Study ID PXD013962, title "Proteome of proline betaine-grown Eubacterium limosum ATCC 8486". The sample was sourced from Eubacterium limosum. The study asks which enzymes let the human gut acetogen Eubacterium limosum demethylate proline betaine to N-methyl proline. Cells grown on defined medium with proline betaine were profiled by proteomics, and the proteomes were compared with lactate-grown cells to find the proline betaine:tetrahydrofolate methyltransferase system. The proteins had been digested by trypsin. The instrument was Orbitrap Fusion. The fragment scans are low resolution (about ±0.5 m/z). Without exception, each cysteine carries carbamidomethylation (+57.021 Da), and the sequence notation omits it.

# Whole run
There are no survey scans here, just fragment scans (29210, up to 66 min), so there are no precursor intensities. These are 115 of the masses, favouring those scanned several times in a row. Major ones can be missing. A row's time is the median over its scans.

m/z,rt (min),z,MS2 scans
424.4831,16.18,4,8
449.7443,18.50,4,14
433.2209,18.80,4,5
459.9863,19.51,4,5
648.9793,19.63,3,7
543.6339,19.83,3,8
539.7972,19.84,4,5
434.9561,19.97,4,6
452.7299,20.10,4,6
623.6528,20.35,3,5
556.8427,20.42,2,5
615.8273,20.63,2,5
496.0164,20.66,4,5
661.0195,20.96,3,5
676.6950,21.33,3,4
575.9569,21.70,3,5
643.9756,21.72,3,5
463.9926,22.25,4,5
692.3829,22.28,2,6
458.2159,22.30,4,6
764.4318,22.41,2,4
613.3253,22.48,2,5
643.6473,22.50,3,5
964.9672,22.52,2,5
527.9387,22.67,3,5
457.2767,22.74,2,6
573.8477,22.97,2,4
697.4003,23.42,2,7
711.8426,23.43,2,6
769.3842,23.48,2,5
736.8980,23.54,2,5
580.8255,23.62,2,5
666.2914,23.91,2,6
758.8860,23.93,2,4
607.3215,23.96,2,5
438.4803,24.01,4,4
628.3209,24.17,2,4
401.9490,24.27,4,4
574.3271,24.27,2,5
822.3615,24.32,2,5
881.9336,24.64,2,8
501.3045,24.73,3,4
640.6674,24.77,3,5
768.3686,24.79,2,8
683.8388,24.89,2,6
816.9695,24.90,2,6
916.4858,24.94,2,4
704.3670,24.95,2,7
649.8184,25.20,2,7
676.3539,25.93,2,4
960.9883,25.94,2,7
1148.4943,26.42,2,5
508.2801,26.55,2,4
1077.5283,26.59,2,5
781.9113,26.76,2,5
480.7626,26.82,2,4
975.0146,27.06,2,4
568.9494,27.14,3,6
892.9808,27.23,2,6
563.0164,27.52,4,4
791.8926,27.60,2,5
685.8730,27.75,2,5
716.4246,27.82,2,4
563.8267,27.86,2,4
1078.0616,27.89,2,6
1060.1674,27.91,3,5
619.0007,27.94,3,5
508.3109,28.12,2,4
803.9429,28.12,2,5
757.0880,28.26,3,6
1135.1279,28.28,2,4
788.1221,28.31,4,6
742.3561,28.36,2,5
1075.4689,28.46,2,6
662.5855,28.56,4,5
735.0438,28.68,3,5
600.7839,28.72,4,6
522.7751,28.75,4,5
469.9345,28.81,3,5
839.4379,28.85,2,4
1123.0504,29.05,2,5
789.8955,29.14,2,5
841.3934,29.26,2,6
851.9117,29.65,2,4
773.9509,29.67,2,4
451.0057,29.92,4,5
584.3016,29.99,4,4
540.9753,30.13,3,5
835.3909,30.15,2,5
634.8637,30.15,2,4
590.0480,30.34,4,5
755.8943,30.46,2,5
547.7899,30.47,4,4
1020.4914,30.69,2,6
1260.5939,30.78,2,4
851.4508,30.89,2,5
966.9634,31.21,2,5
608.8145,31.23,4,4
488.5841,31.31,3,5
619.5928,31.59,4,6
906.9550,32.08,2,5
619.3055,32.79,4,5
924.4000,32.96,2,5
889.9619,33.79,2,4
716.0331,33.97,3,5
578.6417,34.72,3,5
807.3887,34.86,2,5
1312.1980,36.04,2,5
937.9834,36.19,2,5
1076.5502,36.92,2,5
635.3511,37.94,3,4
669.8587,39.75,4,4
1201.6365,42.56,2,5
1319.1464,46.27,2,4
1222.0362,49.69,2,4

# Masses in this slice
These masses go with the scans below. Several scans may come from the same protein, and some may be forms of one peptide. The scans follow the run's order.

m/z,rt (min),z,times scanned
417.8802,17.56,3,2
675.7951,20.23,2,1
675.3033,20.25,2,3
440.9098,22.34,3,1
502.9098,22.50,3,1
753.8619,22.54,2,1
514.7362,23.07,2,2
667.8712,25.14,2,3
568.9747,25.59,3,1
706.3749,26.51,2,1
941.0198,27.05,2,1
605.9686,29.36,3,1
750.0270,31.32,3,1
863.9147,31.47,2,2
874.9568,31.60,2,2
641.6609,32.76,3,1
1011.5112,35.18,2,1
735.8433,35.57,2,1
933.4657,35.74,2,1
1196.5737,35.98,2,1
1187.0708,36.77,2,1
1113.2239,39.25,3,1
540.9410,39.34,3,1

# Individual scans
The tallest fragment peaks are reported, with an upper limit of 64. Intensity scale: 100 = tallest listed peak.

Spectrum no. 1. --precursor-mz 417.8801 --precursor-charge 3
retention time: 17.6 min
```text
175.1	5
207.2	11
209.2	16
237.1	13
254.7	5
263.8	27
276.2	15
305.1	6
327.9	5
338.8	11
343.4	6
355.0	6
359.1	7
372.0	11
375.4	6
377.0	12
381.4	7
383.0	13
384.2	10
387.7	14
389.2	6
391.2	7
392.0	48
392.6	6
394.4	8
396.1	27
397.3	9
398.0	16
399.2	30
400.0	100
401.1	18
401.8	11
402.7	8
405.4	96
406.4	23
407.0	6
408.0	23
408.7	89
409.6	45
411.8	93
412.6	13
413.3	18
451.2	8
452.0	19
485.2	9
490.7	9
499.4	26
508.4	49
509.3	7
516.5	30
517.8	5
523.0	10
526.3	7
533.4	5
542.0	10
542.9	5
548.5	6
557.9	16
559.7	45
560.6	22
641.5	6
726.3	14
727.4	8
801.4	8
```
What it could be:
#1 HVLTCDIHTR (prob. 99%)
From: F420-0--gamma-glutamyl ligase (B2M23_04005, A0AAC9QS91)
Fragment matches: 175.1 is y1 | 276.2 is y2 | 413.3 is y3 | 207.2 is y3 2+ | 526.3 is y4 | 263.8 is y4 2+ | 641.5 is y5 | 801.4 is y6 | 452.0 is y7 2+ | 508.4 is y8 2+ | 557.9 is y9 2+ | 237.1 is b2 | 451.2 is b4 | 726.3 is b6 | 209.2 is a2 | 727.4 is b6 iso1

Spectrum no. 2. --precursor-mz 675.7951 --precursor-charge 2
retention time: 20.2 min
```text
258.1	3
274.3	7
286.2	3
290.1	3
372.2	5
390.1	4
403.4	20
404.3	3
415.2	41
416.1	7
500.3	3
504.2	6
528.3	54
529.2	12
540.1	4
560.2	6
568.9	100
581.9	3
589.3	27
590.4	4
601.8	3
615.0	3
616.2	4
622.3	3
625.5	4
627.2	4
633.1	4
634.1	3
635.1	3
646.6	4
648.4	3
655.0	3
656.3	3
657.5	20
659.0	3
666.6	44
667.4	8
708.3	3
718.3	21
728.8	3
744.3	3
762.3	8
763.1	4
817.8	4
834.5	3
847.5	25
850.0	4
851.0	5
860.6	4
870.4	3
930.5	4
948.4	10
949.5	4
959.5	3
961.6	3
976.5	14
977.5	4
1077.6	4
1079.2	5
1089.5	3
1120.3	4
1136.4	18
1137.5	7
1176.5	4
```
What it could be:
#1 TLCEEEN(+0.98)AEVR (prob. 95%)
From: F420-0--gamma-glutamyl ligase (B2M23_04005, A0AAC9QS91)
Fragment matches: 274.3 is y2 | 403.4 is y3 | 589.3 is y5 | 718.3 is y6 | 847.5 is y7 | 976.5 is y8 | 1136.4 is y9 | 568.9 is y9 2+ | 504.2 is b4 | 762.3 is b6 | 948.4 is b8 | 1077.6 is b9 | 1176.5 is b10 | 415.2 is y7-H2O 2+ | 959.5 is y8-NH3 | 744.3 is b6-H2O | 930.5 is b8-H2O | 666.6 is prec-H2O 2+ | 404.3 is y3 iso1 | 590.4 is y5 iso1 | 763.1 is b6 iso1 | 949.5 is b8 iso1 | 977.5 is y8 iso1 | 1137.5 is y9 iso1

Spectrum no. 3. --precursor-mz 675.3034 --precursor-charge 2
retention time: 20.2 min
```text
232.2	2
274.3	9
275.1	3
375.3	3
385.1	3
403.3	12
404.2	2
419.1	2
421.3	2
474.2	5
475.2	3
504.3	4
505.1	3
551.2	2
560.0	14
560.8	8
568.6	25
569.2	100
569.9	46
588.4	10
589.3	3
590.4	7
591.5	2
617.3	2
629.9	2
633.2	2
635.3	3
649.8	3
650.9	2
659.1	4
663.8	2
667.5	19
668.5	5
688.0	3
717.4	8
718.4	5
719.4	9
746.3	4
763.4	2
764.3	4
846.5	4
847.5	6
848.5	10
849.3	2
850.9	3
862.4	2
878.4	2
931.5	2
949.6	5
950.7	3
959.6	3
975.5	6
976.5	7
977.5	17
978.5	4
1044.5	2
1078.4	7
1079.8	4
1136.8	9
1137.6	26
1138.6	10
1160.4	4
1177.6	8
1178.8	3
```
Compared with scan 2, the neutral mass is about 0.98 Da lighter. Shared peaks include that scan's b4, y2, y3 and y9 2+.
What it could be:
#1 TLCEEENAEVR (prob. 99%)
From: F420-0--gamma-glutamyl ligase (B2M23_04005, A0AAC9QS91)
Fragment matches: 274.3 is y2 | 403.3 is y3 | 474.2 is y4 | 588.4 is y5 | 717.4 is y6 | 846.5 is y7 | 975.5 is y8 | 568.6 is y9 2+ | 375.3 is b3 | 504.3 is b4 | 633.2 is b5 | 848.5 is a7 | 404.2 is y3 iso1 | 589.3 is y5 iso1

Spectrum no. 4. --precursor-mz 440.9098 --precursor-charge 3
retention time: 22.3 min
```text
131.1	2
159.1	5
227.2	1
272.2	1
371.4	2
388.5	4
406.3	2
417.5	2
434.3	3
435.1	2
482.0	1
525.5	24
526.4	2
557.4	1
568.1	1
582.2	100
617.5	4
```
What it could be:
#1 SAISEYIANKPK (prob. 99%)
From: F420-0--gamma-glutamyl ligase (B2M23_04005, A0AAC9QS91)
Fragment matches: 525.5 is y9 2+ | 582.2 is y10 2+ | 388.5 is y10 3+ | 617.5 is y11 2+ | 159.1 is b2 | 272.2 is b3 | 131.1 is a2

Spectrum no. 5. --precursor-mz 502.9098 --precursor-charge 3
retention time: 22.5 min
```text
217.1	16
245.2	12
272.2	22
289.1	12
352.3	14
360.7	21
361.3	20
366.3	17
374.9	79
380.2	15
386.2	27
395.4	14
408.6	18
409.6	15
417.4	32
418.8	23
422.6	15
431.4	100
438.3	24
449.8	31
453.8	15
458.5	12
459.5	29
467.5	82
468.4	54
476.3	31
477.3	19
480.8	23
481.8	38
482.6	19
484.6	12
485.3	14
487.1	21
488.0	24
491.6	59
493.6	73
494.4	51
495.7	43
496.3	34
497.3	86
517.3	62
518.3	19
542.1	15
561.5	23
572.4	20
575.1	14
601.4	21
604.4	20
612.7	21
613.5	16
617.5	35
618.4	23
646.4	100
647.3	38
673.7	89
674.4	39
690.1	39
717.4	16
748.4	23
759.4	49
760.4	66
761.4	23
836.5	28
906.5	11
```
What it could be:
#1 KGDHYFIEMNPR (prob. 99%)
From: Pyruvate carboxylase (PTZ04_14255, A0ABT5UR63)
Fragment matches: 272.2 is y2 | 386.2 is y3 | 517.3 is y4 | 646.4 is y5 | 759.4 is y6 | 380.2 is y6 2+ | 906.5 is y7 | 453.8 is y7 2+ | 690.1 is y11 2+ | 438.3 is b4 | 601.4 is b5 | 748.4 is b6 | 431.4 is b7 2+ | 495.7 is b8 2+ | 561.5 is b9 2+ | 374.9 is b6 2+ or b9 3+ | 497.3 is prec-H2O 3+ | 518.3 is y4 iso1 | 647.3 is y5 iso1

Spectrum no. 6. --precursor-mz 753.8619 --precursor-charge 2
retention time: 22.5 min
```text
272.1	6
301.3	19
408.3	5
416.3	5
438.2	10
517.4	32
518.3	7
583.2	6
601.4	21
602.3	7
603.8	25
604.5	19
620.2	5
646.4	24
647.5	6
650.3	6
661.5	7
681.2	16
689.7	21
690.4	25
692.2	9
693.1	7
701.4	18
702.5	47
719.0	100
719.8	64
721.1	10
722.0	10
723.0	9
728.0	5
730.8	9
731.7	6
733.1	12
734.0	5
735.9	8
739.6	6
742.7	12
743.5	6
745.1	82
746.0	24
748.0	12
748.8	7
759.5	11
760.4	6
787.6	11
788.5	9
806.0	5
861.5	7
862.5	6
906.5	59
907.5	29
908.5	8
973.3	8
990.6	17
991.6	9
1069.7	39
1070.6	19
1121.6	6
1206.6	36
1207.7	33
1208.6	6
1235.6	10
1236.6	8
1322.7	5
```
Same neutral mass as scan 5, in a different charge state and at about the same time. The peaks in common include that scan's b4, b5, y4, y5, y6 and y7.
What it could be:
#1 KGDHYFIEMNPR (prob. 99%)
From: Pyruvate carboxylase (PTZ04_14255, A0ABT5UR63)
Fragment matches: 517.4 is y4 | 646.4 is y5 | 759.5 is y6 | 906.5 is y7 | 1069.7 is y8 | 1206.6 is y9 | 603.8 is y9 2+ | 661.5 is y10 2+ | 301.3 is b3 | 438.2 is b4 | 601.4 is b5 | 861.5 is b7 | 990.6 is b8 | 1121.6 is b9 | 1235.6 is b10 | 583.2 is b5-H2O | 745.1 is prec-H2O 2+ | 518.3 is y4 iso1 | 602.3 is b5 iso1 | 647.5 is y5 iso1 | 760.4 is y6 iso1 | 907.5 is y7 iso1 | 991.6 is b8 iso1 | 1070.6 is y8 iso1 | 1207.7 is y9 iso1 | 1236.6 is b10 iso1

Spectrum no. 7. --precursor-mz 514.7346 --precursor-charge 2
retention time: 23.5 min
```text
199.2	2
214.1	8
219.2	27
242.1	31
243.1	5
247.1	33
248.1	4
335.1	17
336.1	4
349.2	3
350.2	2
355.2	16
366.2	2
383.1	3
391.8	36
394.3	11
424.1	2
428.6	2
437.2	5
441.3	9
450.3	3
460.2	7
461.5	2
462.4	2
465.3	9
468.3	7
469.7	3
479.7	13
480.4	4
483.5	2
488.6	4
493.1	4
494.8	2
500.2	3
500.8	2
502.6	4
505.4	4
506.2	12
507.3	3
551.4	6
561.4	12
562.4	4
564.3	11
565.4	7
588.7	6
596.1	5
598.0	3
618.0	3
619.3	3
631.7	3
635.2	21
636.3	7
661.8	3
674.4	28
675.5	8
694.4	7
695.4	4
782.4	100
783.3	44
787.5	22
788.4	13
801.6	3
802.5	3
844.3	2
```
What it could be:
#1 FVFANDCR (prob. 99%)
From: F420-0--gamma-glutamyl ligase (B2M23_04005, A0AAC9QS91)
Fragment matches: 335.1 is y2 | 450.3 is y3 | 564.3 is y4 | 635.2 is y5 | 782.4 is y6 | 391.8 is y6 2+ | 441.3 is y7 2+ | 247.1 is b2 | 394.3 is b3 | 465.3 is b4 | 694.4 is b6 | 561.4 is b5-H2O | 219.2 is a2 | 366.2 is a3 | 551.4 is a5 | 636.3 is y5 iso1 | 695.4 is b6 iso1 | 783.3 is y6 iso1

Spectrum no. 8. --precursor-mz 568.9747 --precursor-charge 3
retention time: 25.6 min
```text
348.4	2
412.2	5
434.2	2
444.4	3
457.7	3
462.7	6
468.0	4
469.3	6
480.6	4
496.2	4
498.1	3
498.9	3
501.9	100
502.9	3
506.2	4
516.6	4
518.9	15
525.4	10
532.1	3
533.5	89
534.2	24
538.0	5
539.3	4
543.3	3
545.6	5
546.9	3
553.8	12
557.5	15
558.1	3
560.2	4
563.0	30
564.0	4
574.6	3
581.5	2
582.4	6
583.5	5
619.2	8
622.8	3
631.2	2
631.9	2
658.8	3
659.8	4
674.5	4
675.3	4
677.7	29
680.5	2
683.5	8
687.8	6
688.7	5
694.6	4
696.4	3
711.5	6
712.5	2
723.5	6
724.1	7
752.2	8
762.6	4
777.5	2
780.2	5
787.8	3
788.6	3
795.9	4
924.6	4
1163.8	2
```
What it could be:
#1 MAHEIEATGAHILAIK (prob. 99%)
From: Pyruvate carboxylase (PTZ04_14255, A0ABT5UR63)
Fragment matches: 444.4 is y4 | 557.5 is y5 | 694.6 is y6 | 752.2 is y14 2+ | 501.9 is y14 3+ | 525.4 is y15 3+ | 469.3 is b4 | 582.4 is b5 | 711.5 is b6 | 553.8 is y11-H2O 2+ or y11-NH3 2+ | 712.5 is b6 iso1

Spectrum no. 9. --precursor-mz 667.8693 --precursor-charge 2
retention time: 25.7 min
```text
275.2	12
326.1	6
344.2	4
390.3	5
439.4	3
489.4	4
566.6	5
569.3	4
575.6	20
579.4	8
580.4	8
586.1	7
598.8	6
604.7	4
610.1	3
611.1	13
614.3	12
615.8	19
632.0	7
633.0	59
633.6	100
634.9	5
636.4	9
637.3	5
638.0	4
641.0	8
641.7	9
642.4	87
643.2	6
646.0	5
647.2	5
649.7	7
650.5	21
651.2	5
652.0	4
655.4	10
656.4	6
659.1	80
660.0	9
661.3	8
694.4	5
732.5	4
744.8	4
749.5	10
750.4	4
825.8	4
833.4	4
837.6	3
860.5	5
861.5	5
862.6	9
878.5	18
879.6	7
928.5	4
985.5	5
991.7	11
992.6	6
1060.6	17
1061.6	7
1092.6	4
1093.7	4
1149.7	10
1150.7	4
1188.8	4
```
What it could be:
#1 NAGTIEFLVDKK (prob. 99%)
From: Pyruvate carboxylase (PTZ04_14255, A0ABT5UR63)
Fragment matches: 275.2 is y2 | 390.3 is y3 | 489.4 is y4 | 749.5 is y6 | 878.5 is y7 | 991.7 is y8 | 1092.6 is y9 | 1149.7 is y10 | 575.6 is y10 2+ | 611.1 is y11 2+ | 344.2 is b4 | 1060.6 is b10 | 1188.8 is b11 | 732.5 is y6-NH3 | 860.5 is y7-H2O | 326.1 is b4-H2O | 569.3 is b6-NH3 | 928.5 is b9-NH3 | 659.1 is prec-H2O 2+ | 750.4 is y6 iso1 | 879.6 is y7 iso1 | 992.6 is y8 iso1 | 1061.6 is b10 iso1 | 1093.7 is y9 iso1 | 1150.7 is y10 iso1

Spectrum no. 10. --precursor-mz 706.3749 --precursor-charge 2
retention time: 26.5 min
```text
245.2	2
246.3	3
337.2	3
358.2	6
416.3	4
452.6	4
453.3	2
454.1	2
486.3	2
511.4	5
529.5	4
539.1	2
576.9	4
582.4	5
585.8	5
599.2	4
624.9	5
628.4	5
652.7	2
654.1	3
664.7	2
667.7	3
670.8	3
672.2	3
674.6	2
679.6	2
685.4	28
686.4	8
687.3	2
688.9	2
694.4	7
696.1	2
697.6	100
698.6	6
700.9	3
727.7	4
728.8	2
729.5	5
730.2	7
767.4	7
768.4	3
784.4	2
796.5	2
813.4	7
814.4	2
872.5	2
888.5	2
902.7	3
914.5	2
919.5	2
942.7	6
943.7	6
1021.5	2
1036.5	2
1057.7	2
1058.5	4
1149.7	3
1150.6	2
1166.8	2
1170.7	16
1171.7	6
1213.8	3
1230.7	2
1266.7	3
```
What it could be:
#1 QILDEQGPDGLVK (prob. 99%)
From: Pyruvate carboxylase (PTZ04_14255, A0ABT5UR63)
Fragment matches: 246.3 is y2 | 416.3 is y4 | 628.4 is y6 | 685.4 is y7 | 813.4 is y8 | 1170.7 is y11 | 599.2 is b5 | 784.4 is b7 | 1266.7 is y12-NH3 | 337.2 is b3-H2O | 453.3 is b4-NH3 | 582.4 is b5-NH3 | 767.4 is b7-NH3 | 1149.7 is b11-NH3 | 697.6 is prec-H2O 2+ | 686.4 is y7 iso1 | 768.4 is b7-NH3 iso1 | 814.4 is y8 iso1 | 1150.6 is b11-NH3 iso1 | 1171.7 is y11 iso1

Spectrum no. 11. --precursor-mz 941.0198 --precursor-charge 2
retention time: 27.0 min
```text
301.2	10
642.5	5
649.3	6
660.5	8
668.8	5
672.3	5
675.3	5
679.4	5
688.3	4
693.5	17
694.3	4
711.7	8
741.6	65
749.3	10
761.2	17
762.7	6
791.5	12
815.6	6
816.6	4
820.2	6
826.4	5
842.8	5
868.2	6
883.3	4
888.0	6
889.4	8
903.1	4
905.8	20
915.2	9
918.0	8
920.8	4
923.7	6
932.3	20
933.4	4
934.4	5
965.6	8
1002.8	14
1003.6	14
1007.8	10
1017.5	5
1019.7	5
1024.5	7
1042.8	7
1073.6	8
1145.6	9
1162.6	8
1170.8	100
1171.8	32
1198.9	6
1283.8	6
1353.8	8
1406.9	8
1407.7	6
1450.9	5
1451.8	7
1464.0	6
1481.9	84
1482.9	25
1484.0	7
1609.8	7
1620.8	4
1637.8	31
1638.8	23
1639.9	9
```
What it could be:
#1 SVNVPTIPGVEKPITSDK (prob. 90%)
From: Pyruvate carboxylase (PTZ04_14255, A0ABT5UR63)
Fragment matches: 660.5 is y6 | 1073.6 is y10 | 1170.8 is y11 | 1283.8 is y12 | 1481.9 is y14 | 741.6 is y14 2+ | 301.2 is b3 | 1464.0 is y14-H2O | 693.5 is b7-H2O | 791.5 is b8-NH3 | 932.3 is prec-H2O 2+ | 694.3 is b7-H2O iso1 | 1171.8 is y11 iso1 | 1482.9 is y14 iso1

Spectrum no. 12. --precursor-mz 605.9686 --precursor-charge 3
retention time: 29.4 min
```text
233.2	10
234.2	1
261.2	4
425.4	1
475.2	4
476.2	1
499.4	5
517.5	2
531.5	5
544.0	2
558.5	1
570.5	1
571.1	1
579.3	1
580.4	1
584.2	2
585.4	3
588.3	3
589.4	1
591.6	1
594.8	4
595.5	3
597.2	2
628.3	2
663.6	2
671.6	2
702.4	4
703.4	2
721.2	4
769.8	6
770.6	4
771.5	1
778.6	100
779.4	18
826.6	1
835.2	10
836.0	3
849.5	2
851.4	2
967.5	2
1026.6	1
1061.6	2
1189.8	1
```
What it could be:
#1 FIDDHPELFNIQAEK (prob. 99%)
From: Pyruvate carboxylase (PTZ04_14255, A0ABT5UR63)
Fragment matches: 588.3 is y5 | 702.4 is y6 | 594.8 is y10 2+ | 663.6 is y11 2+ | 721.2 is y12 2+ | 778.6 is y13 2+ | 835.2 is y14 2+ | 261.2 is b2 | 233.2 is a2 | 589.4 is y5 iso1 | 703.4 is y6 iso1

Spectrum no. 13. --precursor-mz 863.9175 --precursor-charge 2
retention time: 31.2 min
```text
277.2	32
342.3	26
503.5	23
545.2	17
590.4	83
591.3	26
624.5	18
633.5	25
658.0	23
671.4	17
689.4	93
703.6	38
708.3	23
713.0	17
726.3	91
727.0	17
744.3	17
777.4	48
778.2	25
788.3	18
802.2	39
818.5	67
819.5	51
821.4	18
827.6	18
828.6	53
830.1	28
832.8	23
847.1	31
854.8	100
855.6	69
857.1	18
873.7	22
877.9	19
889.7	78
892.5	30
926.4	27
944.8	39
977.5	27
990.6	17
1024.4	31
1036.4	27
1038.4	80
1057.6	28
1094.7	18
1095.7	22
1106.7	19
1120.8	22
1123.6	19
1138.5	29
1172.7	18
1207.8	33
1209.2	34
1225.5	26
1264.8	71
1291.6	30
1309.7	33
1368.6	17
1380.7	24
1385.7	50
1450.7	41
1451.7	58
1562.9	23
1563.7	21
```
What it could be:
#1 YLADNNFADLSGDALK (prob. 99%)
From: F420-0--gamma-glutamyl ligase (B2M23_04005, A0AAC9QS91)
Fragment matches: 503.5 is y5 | 590.4 is y6 | 703.6 is y7 | 818.5 is y8 | 889.7 is y9 | 1036.4 is y10 | 1264.8 is y12 | 1450.7 is y14 | 726.3 is y14 2+ | 277.2 is b2 | 1024.4 is b9 | 821.4 is b7-NH3 | 892.5 is b8-NH3 | 1562.9 is b15-H2O | 854.8 is prec-H2O 2+ | 591.3 is y6 iso1

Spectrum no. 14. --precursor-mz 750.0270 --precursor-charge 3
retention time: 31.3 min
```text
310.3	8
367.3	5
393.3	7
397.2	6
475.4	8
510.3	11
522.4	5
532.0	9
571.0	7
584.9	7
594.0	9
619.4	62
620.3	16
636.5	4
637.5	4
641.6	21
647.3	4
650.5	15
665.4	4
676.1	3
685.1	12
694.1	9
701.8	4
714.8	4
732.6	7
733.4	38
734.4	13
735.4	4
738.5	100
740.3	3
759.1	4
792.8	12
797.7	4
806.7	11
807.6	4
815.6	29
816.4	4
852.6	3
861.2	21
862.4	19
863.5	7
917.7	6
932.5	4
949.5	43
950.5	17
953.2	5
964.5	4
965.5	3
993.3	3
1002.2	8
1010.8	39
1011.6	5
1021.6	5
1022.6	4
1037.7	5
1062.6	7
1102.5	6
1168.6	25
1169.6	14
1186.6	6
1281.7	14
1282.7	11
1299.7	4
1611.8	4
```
What it could be:
#1 EVDAIHPGYGFLSENPEFAR (prob. 99%)
From: Pyruvate carboxylase (PTZ04_14255, A0ABT5UR63)
Fragment matches: 393.3 is y3 | 522.4 is y4 | 619.4 is y5 | 310.3 is y5 2+ | 733.4 is y6 | 367.3 is y6 2+ | 949.5 is y8 | 475.4 is y8 2+ | 1062.6 is y9 | 532.0 is y9 2+ | 792.8 is y14 2+ | 861.2 is y15 2+ | 917.7 is y16 2+ | 953.2 is y17 2+ | 1010.8 is y18 2+ | 665.4 is b6 | 1186.6 is b11 | 594.0 is b11 2+ | 1299.7 is b12 | 650.5 is b12 2+ | 694.1 is b13 2+ | 815.6 is b15 2+ | 1037.7 is b19 2+ | 932.5 is y8-NH3 | 397.2 is b4-H2O | 510.3 is b5-H2O | 647.3 is b6-H2O | 964.5 is b9-H2O | 1021.6 is b10-H2O | 1168.6 is b11-H2O | 584.9 is b11-H2O 2+ | 1281.7 is b12-H2O | 641.6 is b12-H2O 2+ | 685.1 is b13-H2O 2+ | 1611.8 is b15-H2O | 620.3 is y5 iso1 | 734.4 is y6 iso1 | 950.5 is y8 iso1 | 1022.6 is b10-H2O iso1 | 1169.6 is b11-H2O iso1 | 1282.7 is b12-H2O iso1

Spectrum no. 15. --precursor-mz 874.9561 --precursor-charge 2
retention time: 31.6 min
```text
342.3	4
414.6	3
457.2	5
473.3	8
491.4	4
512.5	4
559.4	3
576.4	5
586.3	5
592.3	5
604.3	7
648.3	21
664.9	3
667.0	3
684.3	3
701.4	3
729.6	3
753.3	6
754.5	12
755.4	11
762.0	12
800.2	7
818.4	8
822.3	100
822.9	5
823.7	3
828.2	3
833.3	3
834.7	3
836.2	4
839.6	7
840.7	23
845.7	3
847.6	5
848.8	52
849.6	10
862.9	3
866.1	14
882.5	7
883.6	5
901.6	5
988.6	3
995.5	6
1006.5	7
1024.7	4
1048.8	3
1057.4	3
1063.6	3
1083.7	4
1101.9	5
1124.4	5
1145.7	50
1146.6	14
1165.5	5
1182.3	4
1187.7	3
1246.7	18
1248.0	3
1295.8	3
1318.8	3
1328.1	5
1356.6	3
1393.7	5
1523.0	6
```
What it could be:
#1 IIEFTPSLSISEEQR (prob. 99%)
From: Pyruvate carboxylase (PTZ04_14255, A0ABT5UR63)
Fragment matches: 648.3 is y5 | 1145.7 is y10 | 1246.7 is y11 | 1393.7 is y12 | 762.0 is y13 2+ | 604.3 is b5 | 701.4 is b6 | 901.6 is b8 | 988.6 is b9 | 586.3 is b5-H2O | 1083.7 is b10-H2O | 576.4 is a5 | 866.1 is prec-H2O 2+ | 1146.6 is y10 iso1

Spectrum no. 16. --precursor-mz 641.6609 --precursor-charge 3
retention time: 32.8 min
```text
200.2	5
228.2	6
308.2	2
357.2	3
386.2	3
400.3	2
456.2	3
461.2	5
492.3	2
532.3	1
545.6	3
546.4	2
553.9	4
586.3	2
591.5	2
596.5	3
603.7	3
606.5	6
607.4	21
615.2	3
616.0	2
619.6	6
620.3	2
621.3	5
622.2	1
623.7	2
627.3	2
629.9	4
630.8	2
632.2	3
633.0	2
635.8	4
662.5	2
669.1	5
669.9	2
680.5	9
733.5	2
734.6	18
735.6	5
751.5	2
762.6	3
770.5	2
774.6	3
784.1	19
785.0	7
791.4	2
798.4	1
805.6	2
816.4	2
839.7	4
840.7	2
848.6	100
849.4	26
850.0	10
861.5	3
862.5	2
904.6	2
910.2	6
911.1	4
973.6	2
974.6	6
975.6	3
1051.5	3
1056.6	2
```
What it could be:
#1 NIEVMVFGDGAFKDPVGK (prob. 99%)
From: F420-0--gamma-glutamyl ligase (B2M23_04005, A0AAC9QS91)
Fragment matches: 861.5 is y8 | 619.6 is y12 2+ | 669.1 is y13 2+ | 734.6 is y14 2+ | 784.1 is y15 2+ | 848.6 is y16 2+ | 228.2 is b2 | 357.2 is b3 | 456.2 is b4 | 762.6 is b14 2+ | 200.2 is a2

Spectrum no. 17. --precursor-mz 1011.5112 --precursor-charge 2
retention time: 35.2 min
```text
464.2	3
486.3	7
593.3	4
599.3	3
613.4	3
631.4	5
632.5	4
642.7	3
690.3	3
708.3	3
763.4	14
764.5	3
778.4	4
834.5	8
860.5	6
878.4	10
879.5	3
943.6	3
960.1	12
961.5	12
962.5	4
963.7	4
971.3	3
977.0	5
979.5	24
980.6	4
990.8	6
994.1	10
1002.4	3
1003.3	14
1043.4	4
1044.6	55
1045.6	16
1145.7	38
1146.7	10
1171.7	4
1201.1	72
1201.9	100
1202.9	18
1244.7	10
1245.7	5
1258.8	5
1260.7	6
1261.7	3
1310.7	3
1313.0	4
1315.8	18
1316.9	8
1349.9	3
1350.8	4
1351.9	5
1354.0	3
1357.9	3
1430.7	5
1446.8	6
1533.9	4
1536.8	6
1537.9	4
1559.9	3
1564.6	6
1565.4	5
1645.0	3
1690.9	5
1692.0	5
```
What it could be: no confident match

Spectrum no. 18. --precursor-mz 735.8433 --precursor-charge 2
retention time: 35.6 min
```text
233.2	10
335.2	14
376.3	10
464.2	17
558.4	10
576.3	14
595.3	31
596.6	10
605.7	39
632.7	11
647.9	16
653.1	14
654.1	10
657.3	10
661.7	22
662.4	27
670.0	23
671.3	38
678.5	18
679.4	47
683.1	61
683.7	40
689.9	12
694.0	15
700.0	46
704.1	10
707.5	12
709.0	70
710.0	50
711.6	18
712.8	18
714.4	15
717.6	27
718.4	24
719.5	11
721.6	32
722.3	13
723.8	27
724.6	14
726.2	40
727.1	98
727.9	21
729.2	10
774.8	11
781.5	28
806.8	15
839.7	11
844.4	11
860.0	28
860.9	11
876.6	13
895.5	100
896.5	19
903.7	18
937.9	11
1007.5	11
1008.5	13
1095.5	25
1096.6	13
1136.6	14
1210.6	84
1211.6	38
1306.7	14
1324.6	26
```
What it could be:
#1 IFDSLNWMEGMK (prob. 99%)
From: Pyruvate carboxylase (PTZ04_14255, A0ABT5UR63)
Fragment matches: 335.2 is y3 | 464.2 is y4 | 595.3 is y5 | 781.5 is y6 | 895.5 is y7 | 1008.5 is y8 | 1095.5 is y9 | 1210.6 is y10 | 605.7 is y10 2+ | 679.4 is y11 2+ | 376.3 is b3 | 576.3 is b5 | 876.6 is b7 | 1007.5 is b8 | 1136.6 is b9 | 1324.6 is b11 | 558.4 is b5-H2O | 1306.7 is b11-H2O | 233.2 is a2 | 662.4 is a6 | 727.1 is prec-H2O 2+ | 896.5 is y7 iso1 | 1096.6 is y9 iso1 | 1211.6 is y10 iso1

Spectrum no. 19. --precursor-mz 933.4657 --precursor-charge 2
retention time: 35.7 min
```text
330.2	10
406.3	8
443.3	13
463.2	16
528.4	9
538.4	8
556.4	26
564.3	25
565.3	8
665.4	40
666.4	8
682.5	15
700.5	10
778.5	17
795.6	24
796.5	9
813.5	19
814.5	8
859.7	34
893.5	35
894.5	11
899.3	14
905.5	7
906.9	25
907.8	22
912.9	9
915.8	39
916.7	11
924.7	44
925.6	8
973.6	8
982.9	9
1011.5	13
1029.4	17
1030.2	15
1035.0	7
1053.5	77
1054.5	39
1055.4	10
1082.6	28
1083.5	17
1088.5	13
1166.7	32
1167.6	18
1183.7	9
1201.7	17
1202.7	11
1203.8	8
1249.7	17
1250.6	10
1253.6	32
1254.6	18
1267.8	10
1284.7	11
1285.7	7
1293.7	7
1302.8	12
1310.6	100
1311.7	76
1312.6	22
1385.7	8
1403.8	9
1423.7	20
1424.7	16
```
What it could be:
#1 LTDLLGSLCDLTTGSGDK (prob. 99%)
From: F420-0--gamma-glutamyl ligase (B2M23_04005, A0AAC9QS91)
Fragment matches: 406.3 is y4 | 463.2 is y5 | 564.3 is y6 | 665.4 is y7 | 778.5 is y8 | 893.5 is y9 | 1053.5 is y10 | 1166.7 is y11 | 1253.6 is y12 | 1310.6 is y13 | 1423.7 is y14 | 330.2 is b3 | 443.3 is b4 | 556.4 is b5 | 700.5 is b7 | 813.5 is b8 | 973.6 is b9 | 1088.5 is b10 | 1201.7 is b11 | 1302.8 is b12 | 1403.8 is b13 | 1293.7 is y13-NH3 | 538.4 is b5-H2O | 682.5 is b7-H2O | 795.6 is b8-H2O | 1183.7 is b11-H2O | 1284.7 is b12-H2O | 1385.7 is b13-H2O | 528.4 is a5 | 924.7 is prec-H2O 2+ | 565.3 is y6 iso1 | 666.4 is y7 iso1 | 796.5 is b8-H2O iso1 | 814.5 is b8 iso1 | 894.5 is y9 iso1 | 1054.5 is y10 iso1 | 1167.6 is y11 iso1 | 1202.7 is b11 iso1 | 1254.6 is y12 iso1 | 1285.7 is b12-H2O iso1 | 1311.7 is y13 iso1 | 1424.7 is y14 iso1

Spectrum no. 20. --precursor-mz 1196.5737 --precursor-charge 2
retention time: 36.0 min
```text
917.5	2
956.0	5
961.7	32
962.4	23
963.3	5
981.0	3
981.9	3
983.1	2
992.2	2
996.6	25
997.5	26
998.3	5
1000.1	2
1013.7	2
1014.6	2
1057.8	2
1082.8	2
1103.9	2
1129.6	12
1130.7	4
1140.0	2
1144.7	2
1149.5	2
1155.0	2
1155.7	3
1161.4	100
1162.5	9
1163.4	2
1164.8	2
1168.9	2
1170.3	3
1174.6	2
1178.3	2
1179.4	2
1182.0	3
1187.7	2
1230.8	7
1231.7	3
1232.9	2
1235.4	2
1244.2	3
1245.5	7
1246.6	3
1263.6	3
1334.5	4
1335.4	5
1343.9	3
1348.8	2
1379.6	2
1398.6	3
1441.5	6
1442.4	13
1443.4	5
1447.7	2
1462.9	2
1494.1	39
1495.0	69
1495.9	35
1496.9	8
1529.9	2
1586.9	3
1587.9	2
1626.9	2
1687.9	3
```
What it could be:
#1 LDTGNGFTGGEITPYYDSLLMK (prob. 90%)
From: Pyruvate carboxylase (PTZ04_14255, A0ABT5UR63)
Fragment matches: 1129.6 is y9 | 1230.8 is y10 | 1529.9 is y13 | 1586.9 is y14 | 1687.9 is y15 | 1263.6 is b13 | 1144.7 is b12-H2O | 1187.7 is prec-H2O 2+ | 1130.7 is y9 iso1 | 1231.7 is y10 iso1 | 1587.9 is y14 iso1

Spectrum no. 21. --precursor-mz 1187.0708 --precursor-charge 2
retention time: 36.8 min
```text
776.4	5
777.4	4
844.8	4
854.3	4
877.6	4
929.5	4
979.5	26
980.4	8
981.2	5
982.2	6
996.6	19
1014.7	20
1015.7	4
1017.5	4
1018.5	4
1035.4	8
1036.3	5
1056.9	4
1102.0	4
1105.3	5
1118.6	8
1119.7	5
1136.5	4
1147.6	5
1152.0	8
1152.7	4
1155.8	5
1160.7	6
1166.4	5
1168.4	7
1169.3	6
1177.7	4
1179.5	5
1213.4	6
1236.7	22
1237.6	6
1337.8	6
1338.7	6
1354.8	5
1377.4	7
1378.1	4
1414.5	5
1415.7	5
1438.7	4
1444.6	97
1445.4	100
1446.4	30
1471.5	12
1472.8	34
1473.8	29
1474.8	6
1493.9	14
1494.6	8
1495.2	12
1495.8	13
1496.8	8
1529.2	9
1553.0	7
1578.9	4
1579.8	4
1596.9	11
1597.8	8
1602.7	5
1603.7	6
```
What it could be:
#1 ADEAYLITGTTGPVEAYLNMDK as its M+1 isotope (prob. 90%)
From: Pyruvate carboxylase (PTZ04_14255, A0ABT5UR63)
Fragment matches: 854.3 is y7 | 1179.5 is y10 | 1236.7 is y11 | 1337.8 is y12 | 1438.7 is y13 | 1495.8 is y14 | 1596.9 is y15 | 776.4 is b7 | 877.6 is b8 | 1035.4 is b10 | 1136.5 is b11 | 1578.9 is y15-H2O | 1017.5 is b10-H2O | 1118.6 is b11-H2O | 1036.3 is b10 iso1 | 1119.7 is b11-H2O iso1 | 1237.6 is y11 iso1 | 1338.7 is y12 iso1 | 1496.8 is y14 iso1 | 1597.8 is y15 iso1

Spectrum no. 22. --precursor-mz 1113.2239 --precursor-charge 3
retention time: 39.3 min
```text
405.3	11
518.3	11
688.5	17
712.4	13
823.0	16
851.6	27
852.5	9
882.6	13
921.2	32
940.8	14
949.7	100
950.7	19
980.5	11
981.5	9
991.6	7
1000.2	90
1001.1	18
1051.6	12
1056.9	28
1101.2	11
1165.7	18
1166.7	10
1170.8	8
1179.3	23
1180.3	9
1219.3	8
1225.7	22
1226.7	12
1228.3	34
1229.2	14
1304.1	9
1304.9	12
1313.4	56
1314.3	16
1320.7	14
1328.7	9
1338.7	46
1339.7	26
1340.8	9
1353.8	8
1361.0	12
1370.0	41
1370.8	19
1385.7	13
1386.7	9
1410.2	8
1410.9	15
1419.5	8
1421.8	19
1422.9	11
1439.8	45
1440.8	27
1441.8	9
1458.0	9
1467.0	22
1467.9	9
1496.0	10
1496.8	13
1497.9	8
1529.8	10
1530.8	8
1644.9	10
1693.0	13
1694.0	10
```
What it could be:
#1 AAGAQTVLGLDDLLTGPVDGSGYNAEYGLLGSNK as its M+1 isotope (prob. 99%)
From: F420-0--gamma-glutamyl ligase (B2M23_04005, A0AAC9QS91)
Fragment matches: 405.3 is y4 | 518.3 is y5 | 688.5 is y7 | 851.6 is y8 | 980.5 is y9 | 1051.6 is y10 | 1165.7 is y11 | 1328.7 is y12 | 1385.7 is y13 | 1529.8 is y15 | 1644.9 is y16 | 823.0 is y16 2+ | 921.2 is y18 2+ | 949.7 is y19 2+ | 1000.2 is y20 2+ | 1056.9 is y21 2+ | 1170.8 is y23 2+ | 1228.3 is y24 2+ | 1313.4 is y26 2+ | 1370.0 is y27 2+ | 1419.5 is y28 2+ | 712.4 is b8 | 882.6 is b10 | 1225.7 is b13 | 1338.7 is b14 | 1439.8 is b15 | 1496.8 is b16 | 1693.0 is b18 | 1179.3 is b25 2+ | 1353.8 is b28 2+ | 1467.0 is b30 2+ | 1219.3 is y24-H2O 2+ | 1320.7 is b14-H2O | 1421.8 is b15-H2O | 1458.0 is b30-H2O 2+ | 852.5 is y8 iso1 | 981.5 is y9 iso1 | 1166.7 is y11 iso1 | 1226.7 is b13 iso1 | 1339.7 is b14 iso1 | 1386.7 is y13 iso1 | 1440.8 is b15 iso1 | 1497.9 is b16 iso1 | 1530.8 is y15 iso1 | 1694.0 is b18 iso1

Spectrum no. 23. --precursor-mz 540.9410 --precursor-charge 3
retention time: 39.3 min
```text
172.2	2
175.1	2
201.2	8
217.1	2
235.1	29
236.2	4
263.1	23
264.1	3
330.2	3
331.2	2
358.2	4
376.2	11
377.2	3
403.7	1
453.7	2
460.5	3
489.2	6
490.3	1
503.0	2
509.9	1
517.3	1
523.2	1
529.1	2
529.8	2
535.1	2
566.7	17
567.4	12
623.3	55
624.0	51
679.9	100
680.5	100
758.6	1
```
What it could be:
#1 DFLINVLEHDMFK (prob. 99%)
From: Pyruvate carboxylase (PTZ04_14255, A0ABT5UR63)
Fragment matches: 460.5 is y7 2+ | 566.7 is y9 2+ | 623.3 is y10 2+ | 679.9 is y11 2+ | 453.7 is y11 3+ | 263.1 is b2 | 376.2 is b3 | 489.2 is b4 | 358.2 is b3-H2O | 235.1 is a2 | 535.1 is prec-H2O 3+ | 377.2 is b3 iso1 | 490.3 is b4 iso1

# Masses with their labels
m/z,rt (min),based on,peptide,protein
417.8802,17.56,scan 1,HVLTCDIHTR,F420-0--gamma-glutamyl ligase (A0AAC9QS91)
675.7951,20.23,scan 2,TLCEEEN(+0.98)AEVR,F420-0--gamma-glutamyl ligase (A0AAC9QS91)
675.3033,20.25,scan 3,TLCEEENAEVR,F420-0--gamma-glutamyl ligase (A0AAC9QS91)
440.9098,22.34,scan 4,SAISEYIANKPK,F420-0--gamma-glutamyl ligase (A0AAC9QS91)
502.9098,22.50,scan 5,KGDHYFIEMNPR,Pyruvate carboxylase (A0ABT5UR63)
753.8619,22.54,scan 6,KGDHYFIEMNPR,Pyruvate carboxylase (A0ABT5UR63)
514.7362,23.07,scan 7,FVFANDCR,F420-0--gamma-glutamyl ligase (A0AAC9QS91)
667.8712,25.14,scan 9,NAGTIEFLVDKK,Pyruvate carboxylase (A0ABT5UR63)
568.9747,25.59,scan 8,MAHEIEATGAHILAIK,Pyruvate carboxylase (A0ABT5UR63)
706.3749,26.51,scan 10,QILDEQGPDGLVK,Pyruvate carboxylase (A0ABT5UR63)
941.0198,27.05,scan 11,SVNVPTIPGVEKPITSDK,Pyruvate carboxylase (A0ABT5UR63)
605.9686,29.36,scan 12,FIDDHPELFNIQAEK,Pyruvate carboxylase (A0ABT5UR63)
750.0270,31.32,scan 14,EVDAIHPGYGFLSENPEFAR,Pyruvate carboxylase (A0ABT5UR63)
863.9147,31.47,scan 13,YLADNNFADLSGDALK,F420-0--gamma-glutamyl ligase (A0AAC9QS91)
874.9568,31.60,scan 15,IIEFTPSLSISEEQR,Pyruvate carboxylase (A0ABT5UR63)
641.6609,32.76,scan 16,NIEVMVFGDGAFKDPVGK,F420-0--gamma-glutamyl ligase (A0AAC9QS91)
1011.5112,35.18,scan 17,unknown,-
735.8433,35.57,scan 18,IFDSLNWMEGMK,Pyruvate carboxylase (A0ABT5UR63)
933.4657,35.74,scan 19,LTDLLGSLCDLTTGSGDK,F420-0--gamma-glutamyl ligase (A0AAC9QS91)
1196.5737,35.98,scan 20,LDTGNGFTGGEITPYYDSLLMK,Pyruvate carboxylase (A0ABT5UR63)
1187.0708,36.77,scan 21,ADEAYLITGTTGPVEAYLNMDK as its M+1 isotope,Pyruvate carboxylase (A0ABT5UR63)
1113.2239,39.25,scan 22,AAGAQTVLGLDDLLTGPVDGSGYNAEYGLLGSNK as its M+1 isotope,F420-0--gamma-glutamyl ligase (A0AAC9QS91)
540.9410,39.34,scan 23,DFLINVLEHDMFK,Pyruvate carboxylase (A0ABT5UR63)

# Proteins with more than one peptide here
- Scans 1, 2, 3, 4, 7, 13, 16, 19 and 22: 8 peptides of F420-0--gamma-glutamyl ligase (B2M23_04005, A0AAC9QS91). These scans cover residues 167-185, 193-202, 211-244, 275-292, 320-347 and 364-381 of its 397 residues.
- Scans 5, 6, 8, 9, 10, 11, 12, 14, 15, 18, 20, 21 and 23: 12 peptides of Pyruvate carboxylase (PTZ04_14255, A0ABT5UR63). These scans cover residues 47-68, 77-96, 128-145, 241-255, 273-295, 377-398, 430-442, 450-464, 508-520, 641-652 and 691-706 of its 1142 residues.